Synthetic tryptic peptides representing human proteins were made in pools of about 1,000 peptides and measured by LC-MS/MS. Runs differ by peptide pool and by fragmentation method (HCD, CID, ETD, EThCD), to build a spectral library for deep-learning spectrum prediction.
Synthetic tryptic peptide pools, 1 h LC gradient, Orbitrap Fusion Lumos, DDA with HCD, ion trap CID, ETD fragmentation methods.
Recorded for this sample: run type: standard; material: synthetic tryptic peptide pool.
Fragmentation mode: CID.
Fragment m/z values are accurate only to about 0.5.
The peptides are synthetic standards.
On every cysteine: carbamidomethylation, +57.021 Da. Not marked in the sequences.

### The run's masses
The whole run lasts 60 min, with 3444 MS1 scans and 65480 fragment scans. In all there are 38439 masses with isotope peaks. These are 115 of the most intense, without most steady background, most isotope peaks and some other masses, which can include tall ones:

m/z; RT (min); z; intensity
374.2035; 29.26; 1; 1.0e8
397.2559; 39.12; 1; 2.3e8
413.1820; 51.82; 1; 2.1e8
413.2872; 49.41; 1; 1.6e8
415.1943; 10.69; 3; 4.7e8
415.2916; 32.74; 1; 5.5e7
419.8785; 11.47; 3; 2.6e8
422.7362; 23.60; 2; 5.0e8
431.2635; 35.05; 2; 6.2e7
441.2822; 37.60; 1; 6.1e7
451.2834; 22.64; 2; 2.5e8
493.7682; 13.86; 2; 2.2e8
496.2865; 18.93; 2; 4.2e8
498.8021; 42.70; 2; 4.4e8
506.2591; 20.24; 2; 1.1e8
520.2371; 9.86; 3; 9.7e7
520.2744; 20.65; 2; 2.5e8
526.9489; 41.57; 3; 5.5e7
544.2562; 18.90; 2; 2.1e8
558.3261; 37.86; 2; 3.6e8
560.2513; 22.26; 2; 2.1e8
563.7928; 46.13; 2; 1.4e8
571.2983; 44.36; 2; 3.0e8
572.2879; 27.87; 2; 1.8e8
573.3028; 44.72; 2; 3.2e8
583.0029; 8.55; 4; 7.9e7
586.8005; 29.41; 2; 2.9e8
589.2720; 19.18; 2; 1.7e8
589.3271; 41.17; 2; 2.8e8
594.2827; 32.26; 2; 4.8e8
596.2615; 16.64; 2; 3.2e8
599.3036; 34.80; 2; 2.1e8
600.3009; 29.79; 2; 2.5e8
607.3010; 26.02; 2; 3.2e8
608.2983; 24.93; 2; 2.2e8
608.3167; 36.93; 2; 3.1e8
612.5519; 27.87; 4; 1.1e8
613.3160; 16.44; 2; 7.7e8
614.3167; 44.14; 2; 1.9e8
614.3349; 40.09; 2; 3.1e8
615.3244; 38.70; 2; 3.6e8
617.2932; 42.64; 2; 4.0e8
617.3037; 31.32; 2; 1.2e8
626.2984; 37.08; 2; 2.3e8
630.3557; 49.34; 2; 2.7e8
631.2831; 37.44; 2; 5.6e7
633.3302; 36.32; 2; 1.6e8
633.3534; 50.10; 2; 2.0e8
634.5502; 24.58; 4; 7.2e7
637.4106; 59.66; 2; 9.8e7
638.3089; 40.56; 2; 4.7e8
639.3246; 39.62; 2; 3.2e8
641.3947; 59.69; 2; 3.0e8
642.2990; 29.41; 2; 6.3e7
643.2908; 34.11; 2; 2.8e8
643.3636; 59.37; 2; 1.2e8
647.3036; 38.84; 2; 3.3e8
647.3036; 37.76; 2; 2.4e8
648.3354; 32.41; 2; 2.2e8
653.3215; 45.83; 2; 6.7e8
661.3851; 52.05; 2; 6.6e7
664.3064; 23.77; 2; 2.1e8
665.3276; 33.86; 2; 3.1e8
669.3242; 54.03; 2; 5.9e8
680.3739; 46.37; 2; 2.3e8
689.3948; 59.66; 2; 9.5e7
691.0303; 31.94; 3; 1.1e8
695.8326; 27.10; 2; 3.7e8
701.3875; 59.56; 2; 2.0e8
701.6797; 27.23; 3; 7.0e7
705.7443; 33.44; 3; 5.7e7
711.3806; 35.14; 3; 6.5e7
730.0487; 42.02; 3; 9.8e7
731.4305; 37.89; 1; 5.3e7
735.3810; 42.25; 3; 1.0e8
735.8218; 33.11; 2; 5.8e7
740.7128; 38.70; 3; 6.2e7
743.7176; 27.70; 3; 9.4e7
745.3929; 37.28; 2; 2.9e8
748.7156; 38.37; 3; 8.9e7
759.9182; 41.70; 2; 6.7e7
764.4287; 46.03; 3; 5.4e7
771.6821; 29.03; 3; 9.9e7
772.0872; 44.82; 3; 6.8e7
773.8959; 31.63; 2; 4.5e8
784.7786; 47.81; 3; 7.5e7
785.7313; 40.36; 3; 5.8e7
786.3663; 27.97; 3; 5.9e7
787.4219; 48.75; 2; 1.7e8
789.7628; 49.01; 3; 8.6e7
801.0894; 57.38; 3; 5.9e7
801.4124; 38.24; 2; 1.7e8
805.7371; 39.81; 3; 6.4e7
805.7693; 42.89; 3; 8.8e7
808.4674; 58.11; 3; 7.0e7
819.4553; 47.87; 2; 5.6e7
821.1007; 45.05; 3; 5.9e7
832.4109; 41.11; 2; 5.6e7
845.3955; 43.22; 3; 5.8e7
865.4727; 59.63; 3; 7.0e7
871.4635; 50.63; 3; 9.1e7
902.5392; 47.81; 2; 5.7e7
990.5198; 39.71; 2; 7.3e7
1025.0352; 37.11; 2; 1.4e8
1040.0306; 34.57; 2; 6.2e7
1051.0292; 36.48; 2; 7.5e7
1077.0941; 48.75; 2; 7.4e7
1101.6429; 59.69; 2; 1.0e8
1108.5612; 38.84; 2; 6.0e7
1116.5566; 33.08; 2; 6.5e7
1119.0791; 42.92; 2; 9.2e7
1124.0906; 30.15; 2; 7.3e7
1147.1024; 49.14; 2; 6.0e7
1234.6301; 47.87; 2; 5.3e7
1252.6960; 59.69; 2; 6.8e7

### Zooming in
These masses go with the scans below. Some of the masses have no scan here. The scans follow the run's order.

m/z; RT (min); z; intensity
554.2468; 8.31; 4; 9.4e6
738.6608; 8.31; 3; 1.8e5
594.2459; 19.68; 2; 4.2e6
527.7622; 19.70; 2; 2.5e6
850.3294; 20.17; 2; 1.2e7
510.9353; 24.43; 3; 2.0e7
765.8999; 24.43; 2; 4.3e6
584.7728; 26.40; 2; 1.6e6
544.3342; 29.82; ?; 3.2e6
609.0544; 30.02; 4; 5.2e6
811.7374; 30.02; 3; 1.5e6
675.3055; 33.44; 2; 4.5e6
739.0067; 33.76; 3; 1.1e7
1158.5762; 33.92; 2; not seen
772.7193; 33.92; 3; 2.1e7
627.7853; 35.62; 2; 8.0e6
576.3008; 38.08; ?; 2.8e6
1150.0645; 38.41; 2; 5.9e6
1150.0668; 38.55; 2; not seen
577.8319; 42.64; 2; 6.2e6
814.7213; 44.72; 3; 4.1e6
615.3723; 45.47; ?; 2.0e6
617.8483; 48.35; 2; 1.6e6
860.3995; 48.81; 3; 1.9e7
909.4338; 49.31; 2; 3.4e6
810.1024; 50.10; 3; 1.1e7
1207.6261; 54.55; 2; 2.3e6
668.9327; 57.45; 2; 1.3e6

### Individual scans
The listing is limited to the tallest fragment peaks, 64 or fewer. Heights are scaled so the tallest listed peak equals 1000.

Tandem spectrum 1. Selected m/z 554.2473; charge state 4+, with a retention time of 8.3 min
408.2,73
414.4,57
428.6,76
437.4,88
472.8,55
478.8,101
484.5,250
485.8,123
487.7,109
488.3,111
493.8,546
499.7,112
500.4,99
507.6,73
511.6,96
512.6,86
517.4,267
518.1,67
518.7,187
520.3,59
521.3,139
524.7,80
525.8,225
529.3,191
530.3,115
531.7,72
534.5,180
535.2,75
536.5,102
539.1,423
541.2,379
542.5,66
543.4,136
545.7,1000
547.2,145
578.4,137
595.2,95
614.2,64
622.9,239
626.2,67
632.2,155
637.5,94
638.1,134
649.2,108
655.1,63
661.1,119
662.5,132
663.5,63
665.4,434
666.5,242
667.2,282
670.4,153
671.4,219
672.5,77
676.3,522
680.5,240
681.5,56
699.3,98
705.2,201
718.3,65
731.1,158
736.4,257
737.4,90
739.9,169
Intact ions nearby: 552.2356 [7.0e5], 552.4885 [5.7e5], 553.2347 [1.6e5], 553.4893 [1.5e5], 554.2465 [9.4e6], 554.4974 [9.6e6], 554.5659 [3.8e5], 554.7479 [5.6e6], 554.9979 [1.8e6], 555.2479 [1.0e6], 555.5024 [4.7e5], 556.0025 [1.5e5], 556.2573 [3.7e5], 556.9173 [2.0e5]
Match: TSDKDGNHDNQEHASGISSSK - near certain, 99%
Ions assigned: 676.3 is y_19(3+); 665.4 is y_7; 736.4 is y_8; 666.5 is y_7 13C; 680.5 is y_13(2+); 622.9 is y_12(2+); 671.4 is b_12(2+) or y_13-18(2+); 739.9 is b_13(2+) or y_14-18(2+); 547.2 is b_5; 521.3 is y_5; 578.4 is y_6; 737.4 is y_8 13C; 408.2 is y_4

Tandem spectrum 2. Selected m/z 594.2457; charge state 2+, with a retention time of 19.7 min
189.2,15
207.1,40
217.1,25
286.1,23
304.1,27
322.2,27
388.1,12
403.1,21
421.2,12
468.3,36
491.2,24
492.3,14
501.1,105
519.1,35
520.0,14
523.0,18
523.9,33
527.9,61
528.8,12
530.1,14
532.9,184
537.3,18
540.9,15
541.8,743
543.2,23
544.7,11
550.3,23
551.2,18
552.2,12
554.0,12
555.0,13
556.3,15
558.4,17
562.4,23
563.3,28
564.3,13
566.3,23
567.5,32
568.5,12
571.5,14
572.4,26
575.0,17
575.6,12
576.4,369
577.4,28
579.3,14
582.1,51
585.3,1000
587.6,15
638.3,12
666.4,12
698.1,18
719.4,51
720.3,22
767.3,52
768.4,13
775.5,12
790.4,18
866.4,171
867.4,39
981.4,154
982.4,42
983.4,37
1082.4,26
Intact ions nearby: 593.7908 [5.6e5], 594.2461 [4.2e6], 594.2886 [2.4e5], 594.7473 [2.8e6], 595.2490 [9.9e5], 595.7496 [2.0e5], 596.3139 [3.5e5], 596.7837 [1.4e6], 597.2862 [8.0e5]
Match: SYHYSEVDTS - near certain, 99%
Ions assigned: 585.3 is precursor-18(2+); 541.8 is b_9(2+) or y_9-18(2+); 532.9 is b_9-18(2+); 866.4 is b_7; 981.4 is b_8; 767.3 is b_6; 982.4 is b_8 13C; 207.1 is y_2; 867.4 is b_7 13C; 304.1 is y_3-18; 322.2 is y_3; 550.3 is y_5; 403.1 is y_4-18; 768.4 is b_6 13C

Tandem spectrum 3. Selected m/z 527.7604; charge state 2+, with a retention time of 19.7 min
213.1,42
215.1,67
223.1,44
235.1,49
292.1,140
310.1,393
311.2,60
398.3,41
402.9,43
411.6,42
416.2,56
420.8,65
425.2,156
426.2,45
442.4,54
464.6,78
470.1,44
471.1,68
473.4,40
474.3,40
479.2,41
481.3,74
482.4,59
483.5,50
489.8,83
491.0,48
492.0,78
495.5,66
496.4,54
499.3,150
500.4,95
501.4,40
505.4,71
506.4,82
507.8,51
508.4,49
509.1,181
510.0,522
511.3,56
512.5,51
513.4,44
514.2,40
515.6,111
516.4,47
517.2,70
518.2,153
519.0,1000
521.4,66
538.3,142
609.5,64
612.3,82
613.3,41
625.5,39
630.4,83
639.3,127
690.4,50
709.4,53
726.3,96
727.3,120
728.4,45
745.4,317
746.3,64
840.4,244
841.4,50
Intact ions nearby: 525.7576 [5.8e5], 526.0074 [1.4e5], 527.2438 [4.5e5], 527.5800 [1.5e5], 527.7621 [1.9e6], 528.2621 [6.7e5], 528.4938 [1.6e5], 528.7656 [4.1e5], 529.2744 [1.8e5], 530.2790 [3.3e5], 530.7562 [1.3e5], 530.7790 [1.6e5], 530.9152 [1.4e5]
Match: LTNSTLDPHG - near certain, 99%
Ions assigned: 519.0 is precursor-18(2+); 310.1 is y_3; 745.4 is b_7; 840.4 is y_8; 425.2 is y_4; 499.3 is b_5-18; 538.3 is y_5; 292.1 is y_3-18; 639.3 is y_6; 727.3 is b_7-18; 726.3 is y_7; 630.4 is b_6; 612.3 is b_6-18; 517.2 is b_5; 215.1 is b_2; 746.3 is b_7 13C; 416.2 is b_4; 841.4 is y_8 13C; 426.2 is y_4 13C; 213.1 is y_2; 398.3 is b_4-18

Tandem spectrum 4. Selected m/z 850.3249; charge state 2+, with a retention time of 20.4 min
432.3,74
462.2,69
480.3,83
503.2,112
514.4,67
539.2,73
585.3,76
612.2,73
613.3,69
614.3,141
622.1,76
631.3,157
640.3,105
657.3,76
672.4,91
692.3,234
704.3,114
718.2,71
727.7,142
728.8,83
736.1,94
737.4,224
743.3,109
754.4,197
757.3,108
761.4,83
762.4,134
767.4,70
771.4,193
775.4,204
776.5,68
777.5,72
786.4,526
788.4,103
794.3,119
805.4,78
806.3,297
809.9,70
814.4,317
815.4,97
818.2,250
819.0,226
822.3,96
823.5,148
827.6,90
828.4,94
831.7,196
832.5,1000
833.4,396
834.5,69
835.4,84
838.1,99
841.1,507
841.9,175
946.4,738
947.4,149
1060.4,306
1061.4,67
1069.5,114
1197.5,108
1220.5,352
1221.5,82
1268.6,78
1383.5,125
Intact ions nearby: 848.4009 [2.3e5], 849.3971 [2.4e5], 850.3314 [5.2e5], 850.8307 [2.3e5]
Match: SASAYCNPSMQAEM(+15.99)H - very likely, 90%
Ions assigned: 946.4 is y_8; 841.1 is precursor-18(2+); 1220.5 is y_10; 1060.4 is y_9; 692.3 is y_11(2+); 737.4 is b_7-17; 754.4 is b_7; 771.4 is y_13(2+); 631.3 is y_5; 947.4 is y_8 13C; 727.7 is y_12(2+); 614.3 is y_5-17; 762.4 is y_6; 1383.5 is y_11; 1069.5 is b_10; 503.2 is y_4; 1197.5 is b_11; 640.3 is b_6; 480.3 is b_5; 1221.5 is y_10 13C; 1268.6 is b_12; 622.1 is b_6-18; 432.3 is y_3; 612.2 is a_6; 462.2 is b_5-18; 1061.4 is y_9 13C

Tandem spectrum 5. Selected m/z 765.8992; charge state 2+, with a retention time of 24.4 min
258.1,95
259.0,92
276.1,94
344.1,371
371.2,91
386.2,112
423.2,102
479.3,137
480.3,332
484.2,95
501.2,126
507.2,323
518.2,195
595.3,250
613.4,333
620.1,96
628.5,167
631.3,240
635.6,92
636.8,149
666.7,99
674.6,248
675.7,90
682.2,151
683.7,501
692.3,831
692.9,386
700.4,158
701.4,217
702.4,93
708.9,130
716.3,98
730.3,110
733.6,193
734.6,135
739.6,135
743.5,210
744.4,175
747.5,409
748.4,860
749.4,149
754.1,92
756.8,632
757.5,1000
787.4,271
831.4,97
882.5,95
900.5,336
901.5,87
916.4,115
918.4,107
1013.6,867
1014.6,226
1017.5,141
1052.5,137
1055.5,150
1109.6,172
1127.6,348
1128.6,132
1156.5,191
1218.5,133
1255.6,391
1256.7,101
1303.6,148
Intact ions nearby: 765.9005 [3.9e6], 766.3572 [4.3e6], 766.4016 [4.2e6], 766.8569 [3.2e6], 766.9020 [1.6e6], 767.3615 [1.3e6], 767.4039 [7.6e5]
Match: KVFTHSSLLNQQE - near certain, 99%
Ions assigned: 1013.6 is b_9; 692.3 is b_12(2+); 756.8 is precursor-18(2+); 1255.6 is b_11; 1127.6 is b_10; 900.5 is b_8; 613.4 is b_5; 787.4 is b_7; 595.3 is b_5-18; 631.3 is y_5; 1014.6 is b_9 13C; 518.2 is y_4; 1156.5 is y_10; 744.4 is y_6; 1109.6 is b_10-18; 628.5 is b_11(2+); 700.4 is b_6; 1055.5 is y_9; 1303.6 is y_11; 1128.6 is b_10 13C; 501.2 is y_4-17; 918.4 is y_8; 1256.7 is b_11 13C; 831.4 is y_7; 882.5 is b_8-18; 258.1 is y_2-18; 276.1 is y_2; 901.5 is b_8 13C

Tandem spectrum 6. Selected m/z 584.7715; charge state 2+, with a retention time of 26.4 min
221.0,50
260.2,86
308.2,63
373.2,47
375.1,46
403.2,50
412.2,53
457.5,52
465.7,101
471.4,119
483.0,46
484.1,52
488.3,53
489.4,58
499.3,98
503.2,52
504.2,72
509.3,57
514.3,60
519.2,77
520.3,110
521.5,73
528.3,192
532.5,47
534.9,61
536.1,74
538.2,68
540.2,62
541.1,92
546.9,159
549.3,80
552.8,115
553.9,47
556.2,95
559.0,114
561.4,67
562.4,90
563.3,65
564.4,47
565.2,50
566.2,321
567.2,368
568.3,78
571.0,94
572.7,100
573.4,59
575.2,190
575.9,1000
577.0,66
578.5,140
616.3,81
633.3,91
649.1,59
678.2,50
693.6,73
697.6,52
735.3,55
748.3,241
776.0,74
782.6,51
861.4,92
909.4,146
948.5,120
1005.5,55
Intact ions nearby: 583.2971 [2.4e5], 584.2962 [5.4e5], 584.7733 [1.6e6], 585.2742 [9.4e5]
Match: YGSLDEEDLK - near certain, 99%
Ions assigned: 575.9 is precursor-18(2+); 748.3 is y_6; 909.4 is b_8; 948.5 is y_8; 861.4 is y_7; 633.3 is y_5; 260.2 is y_2; 616.3 is y_5-17; 536.1 is b_5; 504.2 is y_4; 308.2 is b_3; 1005.5 is y_9; 221.0 is b_2; 403.2 is b_4-18; 375.1 is y_3

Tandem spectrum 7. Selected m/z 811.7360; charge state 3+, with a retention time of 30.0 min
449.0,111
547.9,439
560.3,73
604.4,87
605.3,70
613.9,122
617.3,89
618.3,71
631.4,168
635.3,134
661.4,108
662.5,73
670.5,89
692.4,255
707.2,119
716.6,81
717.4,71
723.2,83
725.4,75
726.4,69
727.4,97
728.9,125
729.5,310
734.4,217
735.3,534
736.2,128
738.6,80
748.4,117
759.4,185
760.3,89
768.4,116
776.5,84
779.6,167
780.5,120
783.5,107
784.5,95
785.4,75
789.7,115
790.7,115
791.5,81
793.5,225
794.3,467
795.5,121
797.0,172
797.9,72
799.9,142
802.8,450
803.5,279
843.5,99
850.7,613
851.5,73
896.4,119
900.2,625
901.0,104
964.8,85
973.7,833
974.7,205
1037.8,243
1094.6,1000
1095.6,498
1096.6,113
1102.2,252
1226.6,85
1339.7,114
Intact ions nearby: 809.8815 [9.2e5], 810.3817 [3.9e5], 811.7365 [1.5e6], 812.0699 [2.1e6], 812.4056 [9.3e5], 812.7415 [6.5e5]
Match: TEEKFVSYQNIPTHQAQAWR - near certain, 99%
Ions assigned: 1094.6 is y_9; 973.7 is y_16(2+); 900.2 is y_15(2+); 850.7 is y_14(2+); 735.3 is y_18(3+); 1095.6 is y_9 13C; 547.9 is y_9(2+); 803.5 is b_7-18; 1102.2 is y_18(2+); 1037.8 is y_17(2+); 734.4 is b_6; 759.4 is y_6; 631.4 is y_5; 635.3 is b_5; 613.9 is b_10(2+); 896.4 is y_7; 1339.7 is b_11; 449.0 is y_7(2+); 661.4 is y_11(2+) or b_11-18(2+); 617.3 is b_5-18; 670.5 is b_11(2+); 760.3 is y_6 13C; 604.4 is y_10(2+); 1226.6 is b_10; 725.4 is y_12(2+); 560.3 is y_4

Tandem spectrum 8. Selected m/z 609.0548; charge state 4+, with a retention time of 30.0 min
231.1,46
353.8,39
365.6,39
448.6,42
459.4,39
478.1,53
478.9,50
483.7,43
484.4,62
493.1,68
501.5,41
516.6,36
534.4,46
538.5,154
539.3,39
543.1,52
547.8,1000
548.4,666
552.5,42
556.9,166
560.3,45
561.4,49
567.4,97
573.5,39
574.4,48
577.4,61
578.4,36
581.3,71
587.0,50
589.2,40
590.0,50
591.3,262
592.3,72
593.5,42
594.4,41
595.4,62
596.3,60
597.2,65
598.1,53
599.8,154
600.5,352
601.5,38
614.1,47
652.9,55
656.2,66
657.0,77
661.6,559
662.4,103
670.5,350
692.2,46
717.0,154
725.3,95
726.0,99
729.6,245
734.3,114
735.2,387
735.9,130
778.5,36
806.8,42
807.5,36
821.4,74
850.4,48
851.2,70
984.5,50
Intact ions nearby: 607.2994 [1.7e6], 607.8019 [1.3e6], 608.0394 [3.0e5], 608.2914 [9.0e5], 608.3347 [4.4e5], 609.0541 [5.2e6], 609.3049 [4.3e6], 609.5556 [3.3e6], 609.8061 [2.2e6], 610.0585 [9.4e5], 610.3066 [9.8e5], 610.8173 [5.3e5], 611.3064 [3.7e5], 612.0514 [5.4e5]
Same neutral mass as scan 7, at another charge and at about the same time. The peaks in common include that scan's b_6, b_11(2+), y_4, y_9(2+), y_12(2+), y_14(2+) and y_18(3+).
Match: TEEKFVSYQNIPTHQAQAWR - near certain, 99%
Ions assigned: 547.8 is y_9(2+); 661.6 is y_11(2+); 735.2 is y_18(3+); 600.5 is y_15(3+); 670.5 is b_11(2+); 556.9 is b_9(2+); 538.5 is y_13(3+); 734.3 is b_6; 567.4 is y_14(3+); 725.3 is y_12(2+); 821.4 is b_7; 984.5 is b_8; 850.4 is y_14(2+); 231.1 is b_2; 560.3 is y_4

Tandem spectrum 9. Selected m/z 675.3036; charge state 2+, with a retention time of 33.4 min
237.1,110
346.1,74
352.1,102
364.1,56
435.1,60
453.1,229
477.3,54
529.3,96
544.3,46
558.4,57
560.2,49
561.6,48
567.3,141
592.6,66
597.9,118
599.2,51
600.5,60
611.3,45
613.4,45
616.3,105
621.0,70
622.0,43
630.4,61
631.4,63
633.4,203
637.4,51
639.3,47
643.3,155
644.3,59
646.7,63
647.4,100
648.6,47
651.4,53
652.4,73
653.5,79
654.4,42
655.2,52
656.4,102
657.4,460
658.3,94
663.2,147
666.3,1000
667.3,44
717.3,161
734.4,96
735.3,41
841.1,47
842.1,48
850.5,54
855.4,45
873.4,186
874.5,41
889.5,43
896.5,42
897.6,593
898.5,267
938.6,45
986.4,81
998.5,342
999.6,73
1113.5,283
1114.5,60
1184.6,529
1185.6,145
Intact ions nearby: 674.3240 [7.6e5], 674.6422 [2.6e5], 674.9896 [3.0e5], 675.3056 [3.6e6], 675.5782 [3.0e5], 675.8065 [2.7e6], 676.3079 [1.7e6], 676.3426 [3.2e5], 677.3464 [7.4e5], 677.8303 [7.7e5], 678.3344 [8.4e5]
Match: DTFLRTYTDAM(+15.99) - near certain, 99%
Ions assigned: 666.3 is precursor-18(2+); 897.6 is b_7; 1184.6 is b_10; 998.5 is b_8; 1113.5 is b_9; 898.5 is b_7 13C; 453.1 is y_4; 633.4 is b_5; 873.4 is y_7; 717.3 is y_6; 1185.6 is b_10 13C; 567.3 is y_9(2+); 237.1 is y_2; 616.3 is y_5 or b_5-17; 352.1 is y_3; 734.4 is b_6; 986.4 is y_8; 346.1 is b_3-18; 999.6 is b_8 13C; 1114.5 is b_9 13C; 435.1 is y_4-18; 364.1 is b_3; 477.3 is b_4; 855.4 is y_7-18; 735.3 is b_6 13C; 874.5 is y_7 13C

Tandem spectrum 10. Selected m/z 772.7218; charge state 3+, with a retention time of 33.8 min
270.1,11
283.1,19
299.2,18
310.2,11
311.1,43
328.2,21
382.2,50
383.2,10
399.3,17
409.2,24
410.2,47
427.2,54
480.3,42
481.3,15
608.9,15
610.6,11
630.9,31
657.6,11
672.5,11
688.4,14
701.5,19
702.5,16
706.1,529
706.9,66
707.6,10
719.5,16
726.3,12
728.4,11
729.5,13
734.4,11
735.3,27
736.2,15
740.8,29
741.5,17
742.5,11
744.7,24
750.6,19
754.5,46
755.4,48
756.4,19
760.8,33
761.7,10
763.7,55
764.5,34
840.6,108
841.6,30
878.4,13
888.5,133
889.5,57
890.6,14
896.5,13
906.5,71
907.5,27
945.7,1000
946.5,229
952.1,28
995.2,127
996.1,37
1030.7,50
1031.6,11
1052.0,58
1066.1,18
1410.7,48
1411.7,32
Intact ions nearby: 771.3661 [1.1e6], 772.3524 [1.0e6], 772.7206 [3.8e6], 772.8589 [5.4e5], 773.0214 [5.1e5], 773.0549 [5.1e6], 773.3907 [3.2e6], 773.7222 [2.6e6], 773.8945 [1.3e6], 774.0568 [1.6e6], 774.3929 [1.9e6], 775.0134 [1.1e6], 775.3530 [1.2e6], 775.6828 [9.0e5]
Match: QGAAVPLPGDPPHALCPAYQEK - near certain, 99%
Ions assigned: 945.7 is y_17(2+); 706.1 is y_12(2+); 888.5 is b_10-18 or y_16-17(2+); 995.2 is y_18(2+); 840.6 is y_15(2+); 906.5 is b_10; 427.2 is b_5; 1030.7 is y_19(2+); 1410.7 is y_12; 410.2 is b_5-17; 754.5 is y_13-18(2+); 311.1 is b_4-17; 1411.7 is y_12 13C; 630.9 is y_17(3+); 907.5 is b_10 13C; 735.3 is y_6; 409.2 is b_5-18; 328.2 is b_4; 736.2 is y_6 13C

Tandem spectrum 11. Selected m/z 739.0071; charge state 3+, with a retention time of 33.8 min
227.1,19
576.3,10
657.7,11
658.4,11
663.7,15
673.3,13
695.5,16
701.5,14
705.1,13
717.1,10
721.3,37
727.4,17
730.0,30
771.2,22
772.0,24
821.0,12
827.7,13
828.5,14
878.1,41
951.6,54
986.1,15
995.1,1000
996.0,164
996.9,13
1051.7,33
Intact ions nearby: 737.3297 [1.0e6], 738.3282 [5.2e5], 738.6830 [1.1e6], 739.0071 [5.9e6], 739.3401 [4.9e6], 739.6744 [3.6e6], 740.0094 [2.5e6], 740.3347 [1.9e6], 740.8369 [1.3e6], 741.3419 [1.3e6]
Match: IISFDDEEDEQNSGDVFKK - very likely, 90%
Ions assigned: 995.1 is y_17(2+); 951.6 is y_16(2+); 878.1 is y_15(2+); 1051.7 is y_18(2+)

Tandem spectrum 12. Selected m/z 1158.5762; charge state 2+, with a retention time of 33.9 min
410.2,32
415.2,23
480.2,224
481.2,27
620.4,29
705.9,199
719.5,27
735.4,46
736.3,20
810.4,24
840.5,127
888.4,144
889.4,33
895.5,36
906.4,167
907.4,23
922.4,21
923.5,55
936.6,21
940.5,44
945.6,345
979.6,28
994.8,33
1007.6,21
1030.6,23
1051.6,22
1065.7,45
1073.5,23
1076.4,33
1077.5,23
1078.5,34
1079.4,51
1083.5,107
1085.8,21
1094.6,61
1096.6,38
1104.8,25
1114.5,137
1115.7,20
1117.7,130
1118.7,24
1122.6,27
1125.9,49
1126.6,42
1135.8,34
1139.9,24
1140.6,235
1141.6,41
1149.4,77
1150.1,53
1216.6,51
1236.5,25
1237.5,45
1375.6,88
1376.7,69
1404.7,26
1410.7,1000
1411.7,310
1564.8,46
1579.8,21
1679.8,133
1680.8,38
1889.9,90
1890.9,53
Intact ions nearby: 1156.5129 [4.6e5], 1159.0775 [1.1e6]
The same neutral mass as scan 10, in a different charge state and at about the same time. Shared peaks include that scan's b_10, y_6, y_12, y_12(2+), y_15(2+), y_17(2+) and y_19(2+).
Match: QGAAVPLPGDPPHALCPAYQEK - near certain, 99%
Ions assigned: 1410.7 is y_12; 945.6 is y_17(2+); 1411.7 is y_12 13C; 705.9 is y_12(2+); 906.4 is b_10; 888.4 is b_10-18; 1679.8 is y_15; 840.5 is y_15(2+); 1083.5 is b_12-17; 1889.9 is y_17; 1094.6 is y_21(2+); 1890.9 is y_17 13C; 1216.6 is y_10; 1079.4 is y_9; 735.4 is y_6; 1237.5 is b_13; 1680.8 is y_15 13C; 895.5 is y_7; 410.2 is b_5-17; 1404.7 is b_15-17; 907.4 is b_10 13C; 1030.6 is y_19(2+); 736.3 is y_6 13C

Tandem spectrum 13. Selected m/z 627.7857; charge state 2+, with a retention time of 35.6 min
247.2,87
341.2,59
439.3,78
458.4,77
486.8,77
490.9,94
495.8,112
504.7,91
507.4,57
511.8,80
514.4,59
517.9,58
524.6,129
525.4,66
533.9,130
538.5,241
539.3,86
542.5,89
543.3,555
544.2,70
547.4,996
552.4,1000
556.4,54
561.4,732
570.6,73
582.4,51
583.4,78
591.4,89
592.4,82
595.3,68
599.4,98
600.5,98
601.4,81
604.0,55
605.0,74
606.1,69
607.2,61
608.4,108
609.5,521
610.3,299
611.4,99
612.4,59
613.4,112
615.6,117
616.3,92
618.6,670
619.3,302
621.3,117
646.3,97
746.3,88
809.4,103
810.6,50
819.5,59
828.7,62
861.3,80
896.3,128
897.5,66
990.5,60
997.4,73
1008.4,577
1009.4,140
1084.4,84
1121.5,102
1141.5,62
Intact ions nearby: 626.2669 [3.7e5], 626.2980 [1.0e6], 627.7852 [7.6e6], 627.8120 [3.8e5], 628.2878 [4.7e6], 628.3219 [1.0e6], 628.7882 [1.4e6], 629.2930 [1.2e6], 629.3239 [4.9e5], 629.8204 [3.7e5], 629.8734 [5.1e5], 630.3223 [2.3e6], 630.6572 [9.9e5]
Match: LGSTSYHDFLD - near certain, 99%
Ions assigned: 561.4 is b_10(2+); 618.6 is precursor-18(2+); 1008.4 is b_9; 1009.4 is b_9 13C; 533.9 is y_9-18(2+); 896.3 is y_7; 809.4 is y_6; 1121.5 is b_10; 646.3 is y_5; 504.7 is b_9(2+); 746.3 is b_7; 247.2 is y_2; 1084.4 is y_9; 861.3 is b_8; 997.4 is y_8; 897.5 is y_7 13C; 1141.5 is y_10; 990.5 is b_9-18; 341.2 is b_4-18; 810.6 is y_6 13C

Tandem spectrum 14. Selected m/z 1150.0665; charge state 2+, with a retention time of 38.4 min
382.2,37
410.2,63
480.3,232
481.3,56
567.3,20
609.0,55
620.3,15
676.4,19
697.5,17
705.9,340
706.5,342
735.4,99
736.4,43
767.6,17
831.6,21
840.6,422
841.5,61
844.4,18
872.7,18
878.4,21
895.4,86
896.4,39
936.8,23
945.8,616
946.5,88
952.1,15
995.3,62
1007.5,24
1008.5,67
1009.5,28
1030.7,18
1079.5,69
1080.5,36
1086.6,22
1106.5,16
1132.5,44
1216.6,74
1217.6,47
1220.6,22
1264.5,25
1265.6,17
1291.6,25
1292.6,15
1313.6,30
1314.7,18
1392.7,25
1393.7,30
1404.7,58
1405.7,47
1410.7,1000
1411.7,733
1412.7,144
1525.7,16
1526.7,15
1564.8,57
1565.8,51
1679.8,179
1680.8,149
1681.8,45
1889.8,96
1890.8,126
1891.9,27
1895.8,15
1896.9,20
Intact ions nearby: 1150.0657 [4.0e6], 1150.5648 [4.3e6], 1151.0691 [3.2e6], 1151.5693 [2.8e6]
Compared with scan 12, the neutral mass is about 17.02 Da lighter. The peaks in common include scan 12's y_9, y_10, y_12, y_12(2+), y_15, y_15(2+), y_17 and y_17(2+). Shifted by that mass: that scan's b_13 to 1220.6.
Match: (-17.03)-QGAAVPLPGDPPHALCPAYQEK - near certain, 99%
Ions assigned: 1410.7 is y_12; 1411.7 is y_12 13C; 945.8 is y_17(2+); 840.6 is y_15(2+); 705.9 is y_12(2+); 1679.8 is y_15; 1680.8 is y_15 13C; 1890.8 is y_17 13C; 735.4 is y_6; 1889.8 is y_17; 895.4 is y_7; 1216.6 is y_10; 1079.5 is y_9; 1008.5 is y_8; 410.2 is b_5; 1404.7 is b_15; 1217.6 is y_10 13C; 1405.7 is b_15 13C; 736.4 is y_6 13C; 896.4 is y_7 13C; 382.2 is a_5; 1080.5 is y_9 13C; 1313.6 is y_11; 1393.7 is y_12-17; 1009.5 is y_8 13C; 1291.6 is b_14; 1392.7 is y_12-18; 1220.6 is b_13; 878.4 is y_7-17; 1896.9 is b_19 13C; 567.3 is y_4; 1314.7 is y_11 13C; 1292.6 is b_14 13C; 1895.8 is b_19

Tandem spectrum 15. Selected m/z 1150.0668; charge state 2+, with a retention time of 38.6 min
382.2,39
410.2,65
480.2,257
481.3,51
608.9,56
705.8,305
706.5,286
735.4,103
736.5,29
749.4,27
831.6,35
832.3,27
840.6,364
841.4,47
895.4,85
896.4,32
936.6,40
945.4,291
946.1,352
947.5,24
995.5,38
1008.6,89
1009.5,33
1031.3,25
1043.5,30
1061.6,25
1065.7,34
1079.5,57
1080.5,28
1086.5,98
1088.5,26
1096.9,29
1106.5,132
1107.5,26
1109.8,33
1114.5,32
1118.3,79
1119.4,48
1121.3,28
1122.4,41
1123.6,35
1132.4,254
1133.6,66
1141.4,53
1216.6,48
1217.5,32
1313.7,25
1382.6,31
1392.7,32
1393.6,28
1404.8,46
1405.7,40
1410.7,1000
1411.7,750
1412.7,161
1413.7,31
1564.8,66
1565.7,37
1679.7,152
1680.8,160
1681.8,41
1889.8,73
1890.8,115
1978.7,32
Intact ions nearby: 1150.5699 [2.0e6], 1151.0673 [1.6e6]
Same precursor as scan 14 and at about the same time. Recurring here: that scan's y_10, y_11, y_12, y_12(2+), y_15, y_15(2+), y_17 and y_17(2+).
Match: (-17.03)-QGAAVPLPGDPPHALCPAYQEK - near certain, 99%
Ions assigned: 1410.7 is y_12; 1411.7 is y_12 13C; 840.6 is y_15(2+); 705.8 is y_12(2+); 945.4 is y_17(2+); 1680.8 is y_15 13C; 1679.7 is y_15; 735.4 is y_6; 1008.6 is y_8; 895.4 is y_7; 1889.8 is y_17; 410.2 is b_5; 1079.5 is y_9; 1216.6 is y_10; 1404.8 is b_15; 1405.7 is b_15 13C; 382.2 is a_5; 1009.5 is y_8 13C; 1392.7 is y_12-18; 1217.5 is y_10 13C; 896.4 is y_7 13C; 736.5 is y_6 13C; 1080.5 is y_9 13C; 1061.6 is y_9-18; 1313.7 is y_11

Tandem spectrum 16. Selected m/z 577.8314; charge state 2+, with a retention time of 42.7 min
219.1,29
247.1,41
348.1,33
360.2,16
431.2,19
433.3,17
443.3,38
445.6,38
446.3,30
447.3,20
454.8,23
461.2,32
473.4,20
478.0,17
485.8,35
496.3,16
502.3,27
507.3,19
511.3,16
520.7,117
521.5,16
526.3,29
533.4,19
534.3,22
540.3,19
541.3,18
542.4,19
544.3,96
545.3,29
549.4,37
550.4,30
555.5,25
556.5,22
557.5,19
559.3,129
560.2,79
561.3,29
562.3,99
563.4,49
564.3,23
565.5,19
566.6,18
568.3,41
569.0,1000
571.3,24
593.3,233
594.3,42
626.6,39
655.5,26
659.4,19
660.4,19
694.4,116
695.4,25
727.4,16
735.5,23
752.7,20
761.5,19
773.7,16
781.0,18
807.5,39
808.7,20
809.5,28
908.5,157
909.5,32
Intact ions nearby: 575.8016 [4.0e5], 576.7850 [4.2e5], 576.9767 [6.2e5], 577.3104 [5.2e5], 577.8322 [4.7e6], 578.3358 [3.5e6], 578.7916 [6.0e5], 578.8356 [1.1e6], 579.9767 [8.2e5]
Match: VFTLTPGLAVH - near certain, 99%
Ions assigned: 569.0 is precursor-18(2+); 593.3 is y_6; 908.5 is y_9; 694.4 is y_7; 562.3 is b_5; 544.3 is b_5-18; 563.4 is b_5 13C; 594.3 is y_6 13C; 247.1 is b_2; 807.5 is y_8; 443.3 is b_4-18; 348.1 is b_3; 461.2 is b_4; 909.5 is y_9 13C; 219.1 is a_2; 545.3 is b_5-18 13C; 695.4 is y_7 13C; 454.8 is y_9(2+); 534.3 is a_5; 808.7 is y_8 13C

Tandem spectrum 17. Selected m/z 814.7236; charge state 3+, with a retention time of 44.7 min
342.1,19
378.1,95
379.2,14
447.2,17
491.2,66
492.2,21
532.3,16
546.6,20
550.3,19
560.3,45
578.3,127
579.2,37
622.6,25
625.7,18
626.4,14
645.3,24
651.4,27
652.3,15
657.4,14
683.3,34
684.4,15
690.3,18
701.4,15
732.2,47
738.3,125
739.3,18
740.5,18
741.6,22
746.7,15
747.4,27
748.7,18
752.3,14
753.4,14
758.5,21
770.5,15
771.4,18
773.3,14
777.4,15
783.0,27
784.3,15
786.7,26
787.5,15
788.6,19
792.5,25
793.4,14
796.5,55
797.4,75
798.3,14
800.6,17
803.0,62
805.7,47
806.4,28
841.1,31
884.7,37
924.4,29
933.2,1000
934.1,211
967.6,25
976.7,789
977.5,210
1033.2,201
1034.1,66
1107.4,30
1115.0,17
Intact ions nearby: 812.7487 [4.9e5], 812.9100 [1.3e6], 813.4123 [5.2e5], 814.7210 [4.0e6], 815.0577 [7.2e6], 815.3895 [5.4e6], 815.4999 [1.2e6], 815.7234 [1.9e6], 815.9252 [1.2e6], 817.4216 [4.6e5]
Match: DDFLSPSGMIEGTPQLHANAWR - very likely, 90%
Ions assigned: 933.2 is y_17(2+); 976.7 is y_18(2+); 1033.2 is y_19(2+); 578.3 is b_5; 378.1 is b_3; 491.2 is b_4; 560.3 is b_5-18; 579.2 is b_5 13C; 884.7 is y_16(2+); 841.1 is y_15(2+); 492.2 is b_4 13C; 379.2 is b_3 13C

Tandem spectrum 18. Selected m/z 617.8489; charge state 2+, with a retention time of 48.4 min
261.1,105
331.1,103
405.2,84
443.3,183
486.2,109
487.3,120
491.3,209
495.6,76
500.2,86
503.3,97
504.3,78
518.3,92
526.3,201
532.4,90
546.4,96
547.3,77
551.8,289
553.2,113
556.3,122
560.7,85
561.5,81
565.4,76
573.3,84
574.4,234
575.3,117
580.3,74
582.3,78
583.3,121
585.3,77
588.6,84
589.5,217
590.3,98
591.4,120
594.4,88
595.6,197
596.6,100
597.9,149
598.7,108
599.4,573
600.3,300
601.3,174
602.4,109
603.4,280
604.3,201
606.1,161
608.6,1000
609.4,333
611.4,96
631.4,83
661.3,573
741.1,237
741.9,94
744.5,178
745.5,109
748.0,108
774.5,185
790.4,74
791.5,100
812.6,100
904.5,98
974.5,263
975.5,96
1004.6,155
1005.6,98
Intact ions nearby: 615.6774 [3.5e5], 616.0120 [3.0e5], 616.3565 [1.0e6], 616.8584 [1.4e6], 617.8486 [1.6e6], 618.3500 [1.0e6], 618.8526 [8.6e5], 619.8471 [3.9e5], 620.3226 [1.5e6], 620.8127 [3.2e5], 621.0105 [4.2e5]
Match: FLSLLGLCPSK - near certain, 99%
Ions assigned: 608.6 is precursor-18(2+); 661.3 is y_6; 974.5 is y_9; 574.4 is b_5; 491.3 is y_4; 604.3 is y_5; 774.5 is y_7; 443.3 is b_4-18; 744.5 is b_7; 556.3 is b_5-18; 575.3 is b_5 13C; 745.5 is b_7 13C; 261.1 is b_2; 904.5 is b_8; 975.5 is y_9 13C; 631.4 is b_6

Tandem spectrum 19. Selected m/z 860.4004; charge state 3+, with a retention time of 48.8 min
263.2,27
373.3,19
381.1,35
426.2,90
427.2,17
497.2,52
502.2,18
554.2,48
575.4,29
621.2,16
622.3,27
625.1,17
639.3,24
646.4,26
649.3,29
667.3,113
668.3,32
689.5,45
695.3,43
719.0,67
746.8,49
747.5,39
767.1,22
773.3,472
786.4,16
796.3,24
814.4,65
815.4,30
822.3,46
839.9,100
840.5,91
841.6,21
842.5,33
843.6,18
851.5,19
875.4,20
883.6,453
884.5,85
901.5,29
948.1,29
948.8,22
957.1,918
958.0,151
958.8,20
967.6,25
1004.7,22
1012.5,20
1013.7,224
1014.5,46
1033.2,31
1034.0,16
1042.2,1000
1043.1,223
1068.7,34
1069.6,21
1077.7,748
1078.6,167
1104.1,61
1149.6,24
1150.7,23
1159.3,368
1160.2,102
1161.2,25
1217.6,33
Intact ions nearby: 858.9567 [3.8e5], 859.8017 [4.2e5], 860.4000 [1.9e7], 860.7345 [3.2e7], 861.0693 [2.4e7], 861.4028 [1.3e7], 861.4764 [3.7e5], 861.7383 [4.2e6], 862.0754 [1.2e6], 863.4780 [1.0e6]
Match: DFYAGLFSWDEVHHNDASDLLK - near certain, 99%
Ions assigned: 1042.2 is y_18(2+); 957.1 is y_16(2+); 1077.7 is y_19(2+); 773.3 is y_20(3+); 883.6 is y_15(2+); 1159.3 is y_20(2+); 1013.7 is y_17(2+); 667.3 is b_6; 839.9 is y_14(2+); 426.2 is b_3; 814.4 is b_7; 1104.1 is b_19(2+); 497.2 is b_4; 746.8 is y_13(2+); 554.2 is b_5; 689.5 is y_12(2+); 668.3 is b_6 13C; 815.4 is b_7 13C; 901.5 is b_8; 649.3 is b_6-18; 263.2 is b_2; 646.4 is y_6; 967.6 is b_16(2+); 1149.6 is y_10; 796.3 is b_7-18; 875.4 is y_8; 1012.5 is y_9; 373.3 is y_3; 427.2 is b_3 13C

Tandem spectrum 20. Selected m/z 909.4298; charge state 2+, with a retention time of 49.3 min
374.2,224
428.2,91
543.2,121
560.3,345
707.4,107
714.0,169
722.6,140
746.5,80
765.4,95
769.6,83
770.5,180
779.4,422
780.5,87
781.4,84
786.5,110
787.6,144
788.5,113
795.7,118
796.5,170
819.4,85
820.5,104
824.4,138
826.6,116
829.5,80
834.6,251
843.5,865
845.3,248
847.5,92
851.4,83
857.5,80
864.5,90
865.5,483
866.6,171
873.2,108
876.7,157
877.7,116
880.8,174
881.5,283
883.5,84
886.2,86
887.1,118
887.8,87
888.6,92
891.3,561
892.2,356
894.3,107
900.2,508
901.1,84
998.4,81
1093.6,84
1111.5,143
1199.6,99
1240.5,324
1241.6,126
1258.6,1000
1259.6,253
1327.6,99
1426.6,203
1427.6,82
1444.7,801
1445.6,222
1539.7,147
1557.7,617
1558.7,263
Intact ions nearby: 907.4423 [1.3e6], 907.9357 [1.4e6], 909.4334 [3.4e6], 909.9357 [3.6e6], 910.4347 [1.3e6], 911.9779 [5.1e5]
Match: EDVFQQNHLFWLQN - very likely, 90%
Ions assigned: 1258.6 is b_10; 843.5 is b_13(2+); 1444.7 is b_11; 1557.7 is b_12; 900.2 is precursor-18(2+); 779.4 is b_12(2+); 560.3 is y_4; 1240.5 is b_10-18; 1558.7 is b_12 13C; 1259.6 is b_10 13C; 374.2 is y_3; 1445.6 is b_11 13C; 1426.6 is b_11-18; 1539.7 is b_12-18; 787.6 is y_12(2+); 1111.5 is b_9; 543.2 is y_4-17; 707.4 is y_5; 820.5 is y_6; 1327.6 is y_10; 1199.6 is y_9; 1093.6 is b_9-18; 998.4 is b_8

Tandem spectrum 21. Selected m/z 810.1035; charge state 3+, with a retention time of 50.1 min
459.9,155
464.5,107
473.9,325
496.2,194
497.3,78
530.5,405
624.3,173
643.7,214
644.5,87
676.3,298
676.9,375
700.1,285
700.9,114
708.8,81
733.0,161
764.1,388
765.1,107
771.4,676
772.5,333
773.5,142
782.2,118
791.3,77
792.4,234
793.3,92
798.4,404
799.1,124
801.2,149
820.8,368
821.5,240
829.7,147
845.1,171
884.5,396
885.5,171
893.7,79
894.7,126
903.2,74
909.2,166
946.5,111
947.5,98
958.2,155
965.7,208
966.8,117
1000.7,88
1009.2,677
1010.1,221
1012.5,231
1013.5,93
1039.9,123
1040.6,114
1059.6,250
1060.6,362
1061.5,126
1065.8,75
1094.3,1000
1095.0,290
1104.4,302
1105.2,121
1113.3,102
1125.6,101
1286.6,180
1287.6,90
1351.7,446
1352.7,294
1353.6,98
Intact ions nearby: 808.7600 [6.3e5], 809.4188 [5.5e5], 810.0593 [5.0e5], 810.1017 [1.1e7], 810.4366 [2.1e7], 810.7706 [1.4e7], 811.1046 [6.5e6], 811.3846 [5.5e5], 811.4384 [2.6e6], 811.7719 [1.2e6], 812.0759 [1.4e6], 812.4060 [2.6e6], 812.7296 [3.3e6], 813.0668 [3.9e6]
Match: QLGLSLQSHLPELQLFQYEGK - near certain, 99%
Ions assigned: 1094.3 is y_19(2+); 1009.2 is y_17(2+); 771.4 is y_6; 1351.7 is y_11; 530.5 is b_10-18(2+); 884.5 is y_7; 764.1 is b_14-18(2+); 772.5 is y_6 13C; 1104.4 is b_19-18(2+); 676.3 is y_11(2+); 1352.7 is y_11 13C; 700.1 is b_13-18(2+); 1059.6 is b_10-18; 1012.5 is y_8; 965.7 is y_16(2+); 496.2 is y_4; 624.3 is y_5; 845.1 is y_14(2+); 885.5 is y_7 13C; 909.2 is y_15(2+); 733.0 is y_12(2+); 958.2 is b_17-18(2+); 829.7 is b_15(2+); 946.5 is b_9-18; 1113.3 is b_19(2+); 1125.6 is y_9; 1013.5 is y_8 13C; 708.8 is b_13(2+); 497.3 is y_4 13C; 1065.8 is y_18(2+); 903.2 is b_16(2+)

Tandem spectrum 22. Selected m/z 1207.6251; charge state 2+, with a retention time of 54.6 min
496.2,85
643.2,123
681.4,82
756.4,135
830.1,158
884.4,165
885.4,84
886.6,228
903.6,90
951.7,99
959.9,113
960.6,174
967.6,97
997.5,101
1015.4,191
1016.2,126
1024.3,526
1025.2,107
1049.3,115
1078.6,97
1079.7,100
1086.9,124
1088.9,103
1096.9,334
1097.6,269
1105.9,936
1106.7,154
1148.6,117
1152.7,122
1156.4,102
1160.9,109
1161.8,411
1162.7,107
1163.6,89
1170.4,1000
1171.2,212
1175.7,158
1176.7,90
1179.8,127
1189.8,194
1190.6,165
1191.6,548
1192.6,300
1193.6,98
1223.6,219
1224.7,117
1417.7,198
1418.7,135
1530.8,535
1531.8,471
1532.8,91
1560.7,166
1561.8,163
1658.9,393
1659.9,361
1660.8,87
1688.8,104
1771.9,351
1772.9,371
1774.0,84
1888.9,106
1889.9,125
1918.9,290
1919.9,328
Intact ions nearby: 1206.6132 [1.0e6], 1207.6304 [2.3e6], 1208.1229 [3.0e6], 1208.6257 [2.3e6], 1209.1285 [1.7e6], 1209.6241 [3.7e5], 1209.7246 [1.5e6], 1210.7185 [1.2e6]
Match: NQLGLSLQSHLPELQLFQYEG - near certain, 99%
Ions assigned: 1170.4 is b_20(2+); 1191.6 is b_11; 1530.8 is b_14; 1024.3 is b_18(2+); 1531.8 is b_14 13C; 1658.9 is b_15; 1772.9 is b_16 13C; 1659.9 is b_15 13C; 1771.9 is b_16; 1919.9 is b_17 13C; 1192.6 is b_11 13C; 1918.9 is b_17; 886.6 is b_16(2+); 1223.6 is y_10; 1417.7 is b_13; 1560.7 is y_13; 884.4 is y_7; 1561.8 is y_13 13C; 830.1 is b_15(2+); 756.4 is y_6; 1418.7 is b_13 13C; 1889.9 is y_16 13C; 643.2 is y_5; 1224.7 is y_10 13C; 1888.9 is y_16; 1688.8 is y_14; 997.5 is y_8; 1078.6 is b_10; 496.2 is y_4; 885.4 is y_7 13C

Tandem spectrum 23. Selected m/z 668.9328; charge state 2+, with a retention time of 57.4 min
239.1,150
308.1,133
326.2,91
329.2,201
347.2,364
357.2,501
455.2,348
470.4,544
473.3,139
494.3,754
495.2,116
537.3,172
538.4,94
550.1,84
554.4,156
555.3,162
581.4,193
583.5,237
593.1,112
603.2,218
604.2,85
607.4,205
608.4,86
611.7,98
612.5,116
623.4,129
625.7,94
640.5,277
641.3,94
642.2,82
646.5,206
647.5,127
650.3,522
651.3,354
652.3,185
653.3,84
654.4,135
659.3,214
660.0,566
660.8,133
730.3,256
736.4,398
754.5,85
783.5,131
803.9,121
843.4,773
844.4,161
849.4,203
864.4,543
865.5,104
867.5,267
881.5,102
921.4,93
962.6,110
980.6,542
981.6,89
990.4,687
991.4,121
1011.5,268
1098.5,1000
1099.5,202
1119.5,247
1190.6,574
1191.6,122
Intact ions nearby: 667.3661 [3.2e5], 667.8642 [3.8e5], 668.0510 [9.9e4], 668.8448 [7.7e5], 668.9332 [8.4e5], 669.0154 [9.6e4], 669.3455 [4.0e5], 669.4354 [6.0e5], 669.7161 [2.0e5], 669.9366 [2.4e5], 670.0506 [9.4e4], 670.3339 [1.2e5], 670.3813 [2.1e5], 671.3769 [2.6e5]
Match: AVAAQILSLLPLK - very likely, 90%
Ions assigned: 660.0 is precursor-18(2+); 470.4 is y_4; 980.6 is b_10; 357.2 is y_3; 736.4 is b_8-18; 867.5 is b_9; 583.5 is y_5; 849.4 is b_9-18; 537.3 is b_6-17; 554.4 is b_6; 783.5 is y_7; 962.6 is b_10-18; 981.6 is b_10 13C; 754.5 is b_8

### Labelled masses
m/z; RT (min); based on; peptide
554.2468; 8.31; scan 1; TSDKDGNHDNQEHASGISSSK
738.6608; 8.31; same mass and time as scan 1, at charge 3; TSDKDGNHDNQEHASGISSSK
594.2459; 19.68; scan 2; SYHYSEVDTS
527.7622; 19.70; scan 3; LTNSTLDPHG
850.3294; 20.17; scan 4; SASAYCNPSMQAEM(+15.99)H
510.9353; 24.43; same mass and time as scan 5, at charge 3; KVFTHSSLLNQQE
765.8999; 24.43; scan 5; KVFTHSSLLNQQE
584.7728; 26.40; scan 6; YGSLDEEDLK
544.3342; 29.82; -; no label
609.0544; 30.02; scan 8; TEEKFVSYQNIPTHQAQAWR
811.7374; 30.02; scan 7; TEEKFVSYQNIPTHQAQAWR
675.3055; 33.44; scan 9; DTFLRTYTDAM(+15.99)
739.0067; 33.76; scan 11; IISFDDEEDEQNSGDVFKK
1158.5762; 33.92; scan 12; QGAAVPLPGDPPHALCPAYQEK
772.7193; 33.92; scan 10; QGAAVPLPGDPPHALCPAYQEK
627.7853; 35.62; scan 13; LGSTSYHDFLD
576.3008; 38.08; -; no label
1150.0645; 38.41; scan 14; (-17.03)-QGAAVPLPGDPPHALCPAYQEK
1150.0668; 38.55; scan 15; (-17.03)-QGAAVPLPGDPPHALCPAYQEK
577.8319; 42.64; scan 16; VFTLTPGLAVH
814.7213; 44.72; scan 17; DDFLSPSGMIEGTPQLHANAWR
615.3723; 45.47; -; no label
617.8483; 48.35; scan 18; FLSLLGLCPSK
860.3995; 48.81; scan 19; DFYAGLFSWDEVHHNDASDLLK
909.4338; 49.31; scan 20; EDVFQQNHLFWLQN
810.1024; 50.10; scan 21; QLGLSLQSHLPELQLFQYEGK
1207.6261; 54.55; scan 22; NQLGLSLQSHLPELQLFQYEG
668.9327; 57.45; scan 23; AVAAQILSLLPLK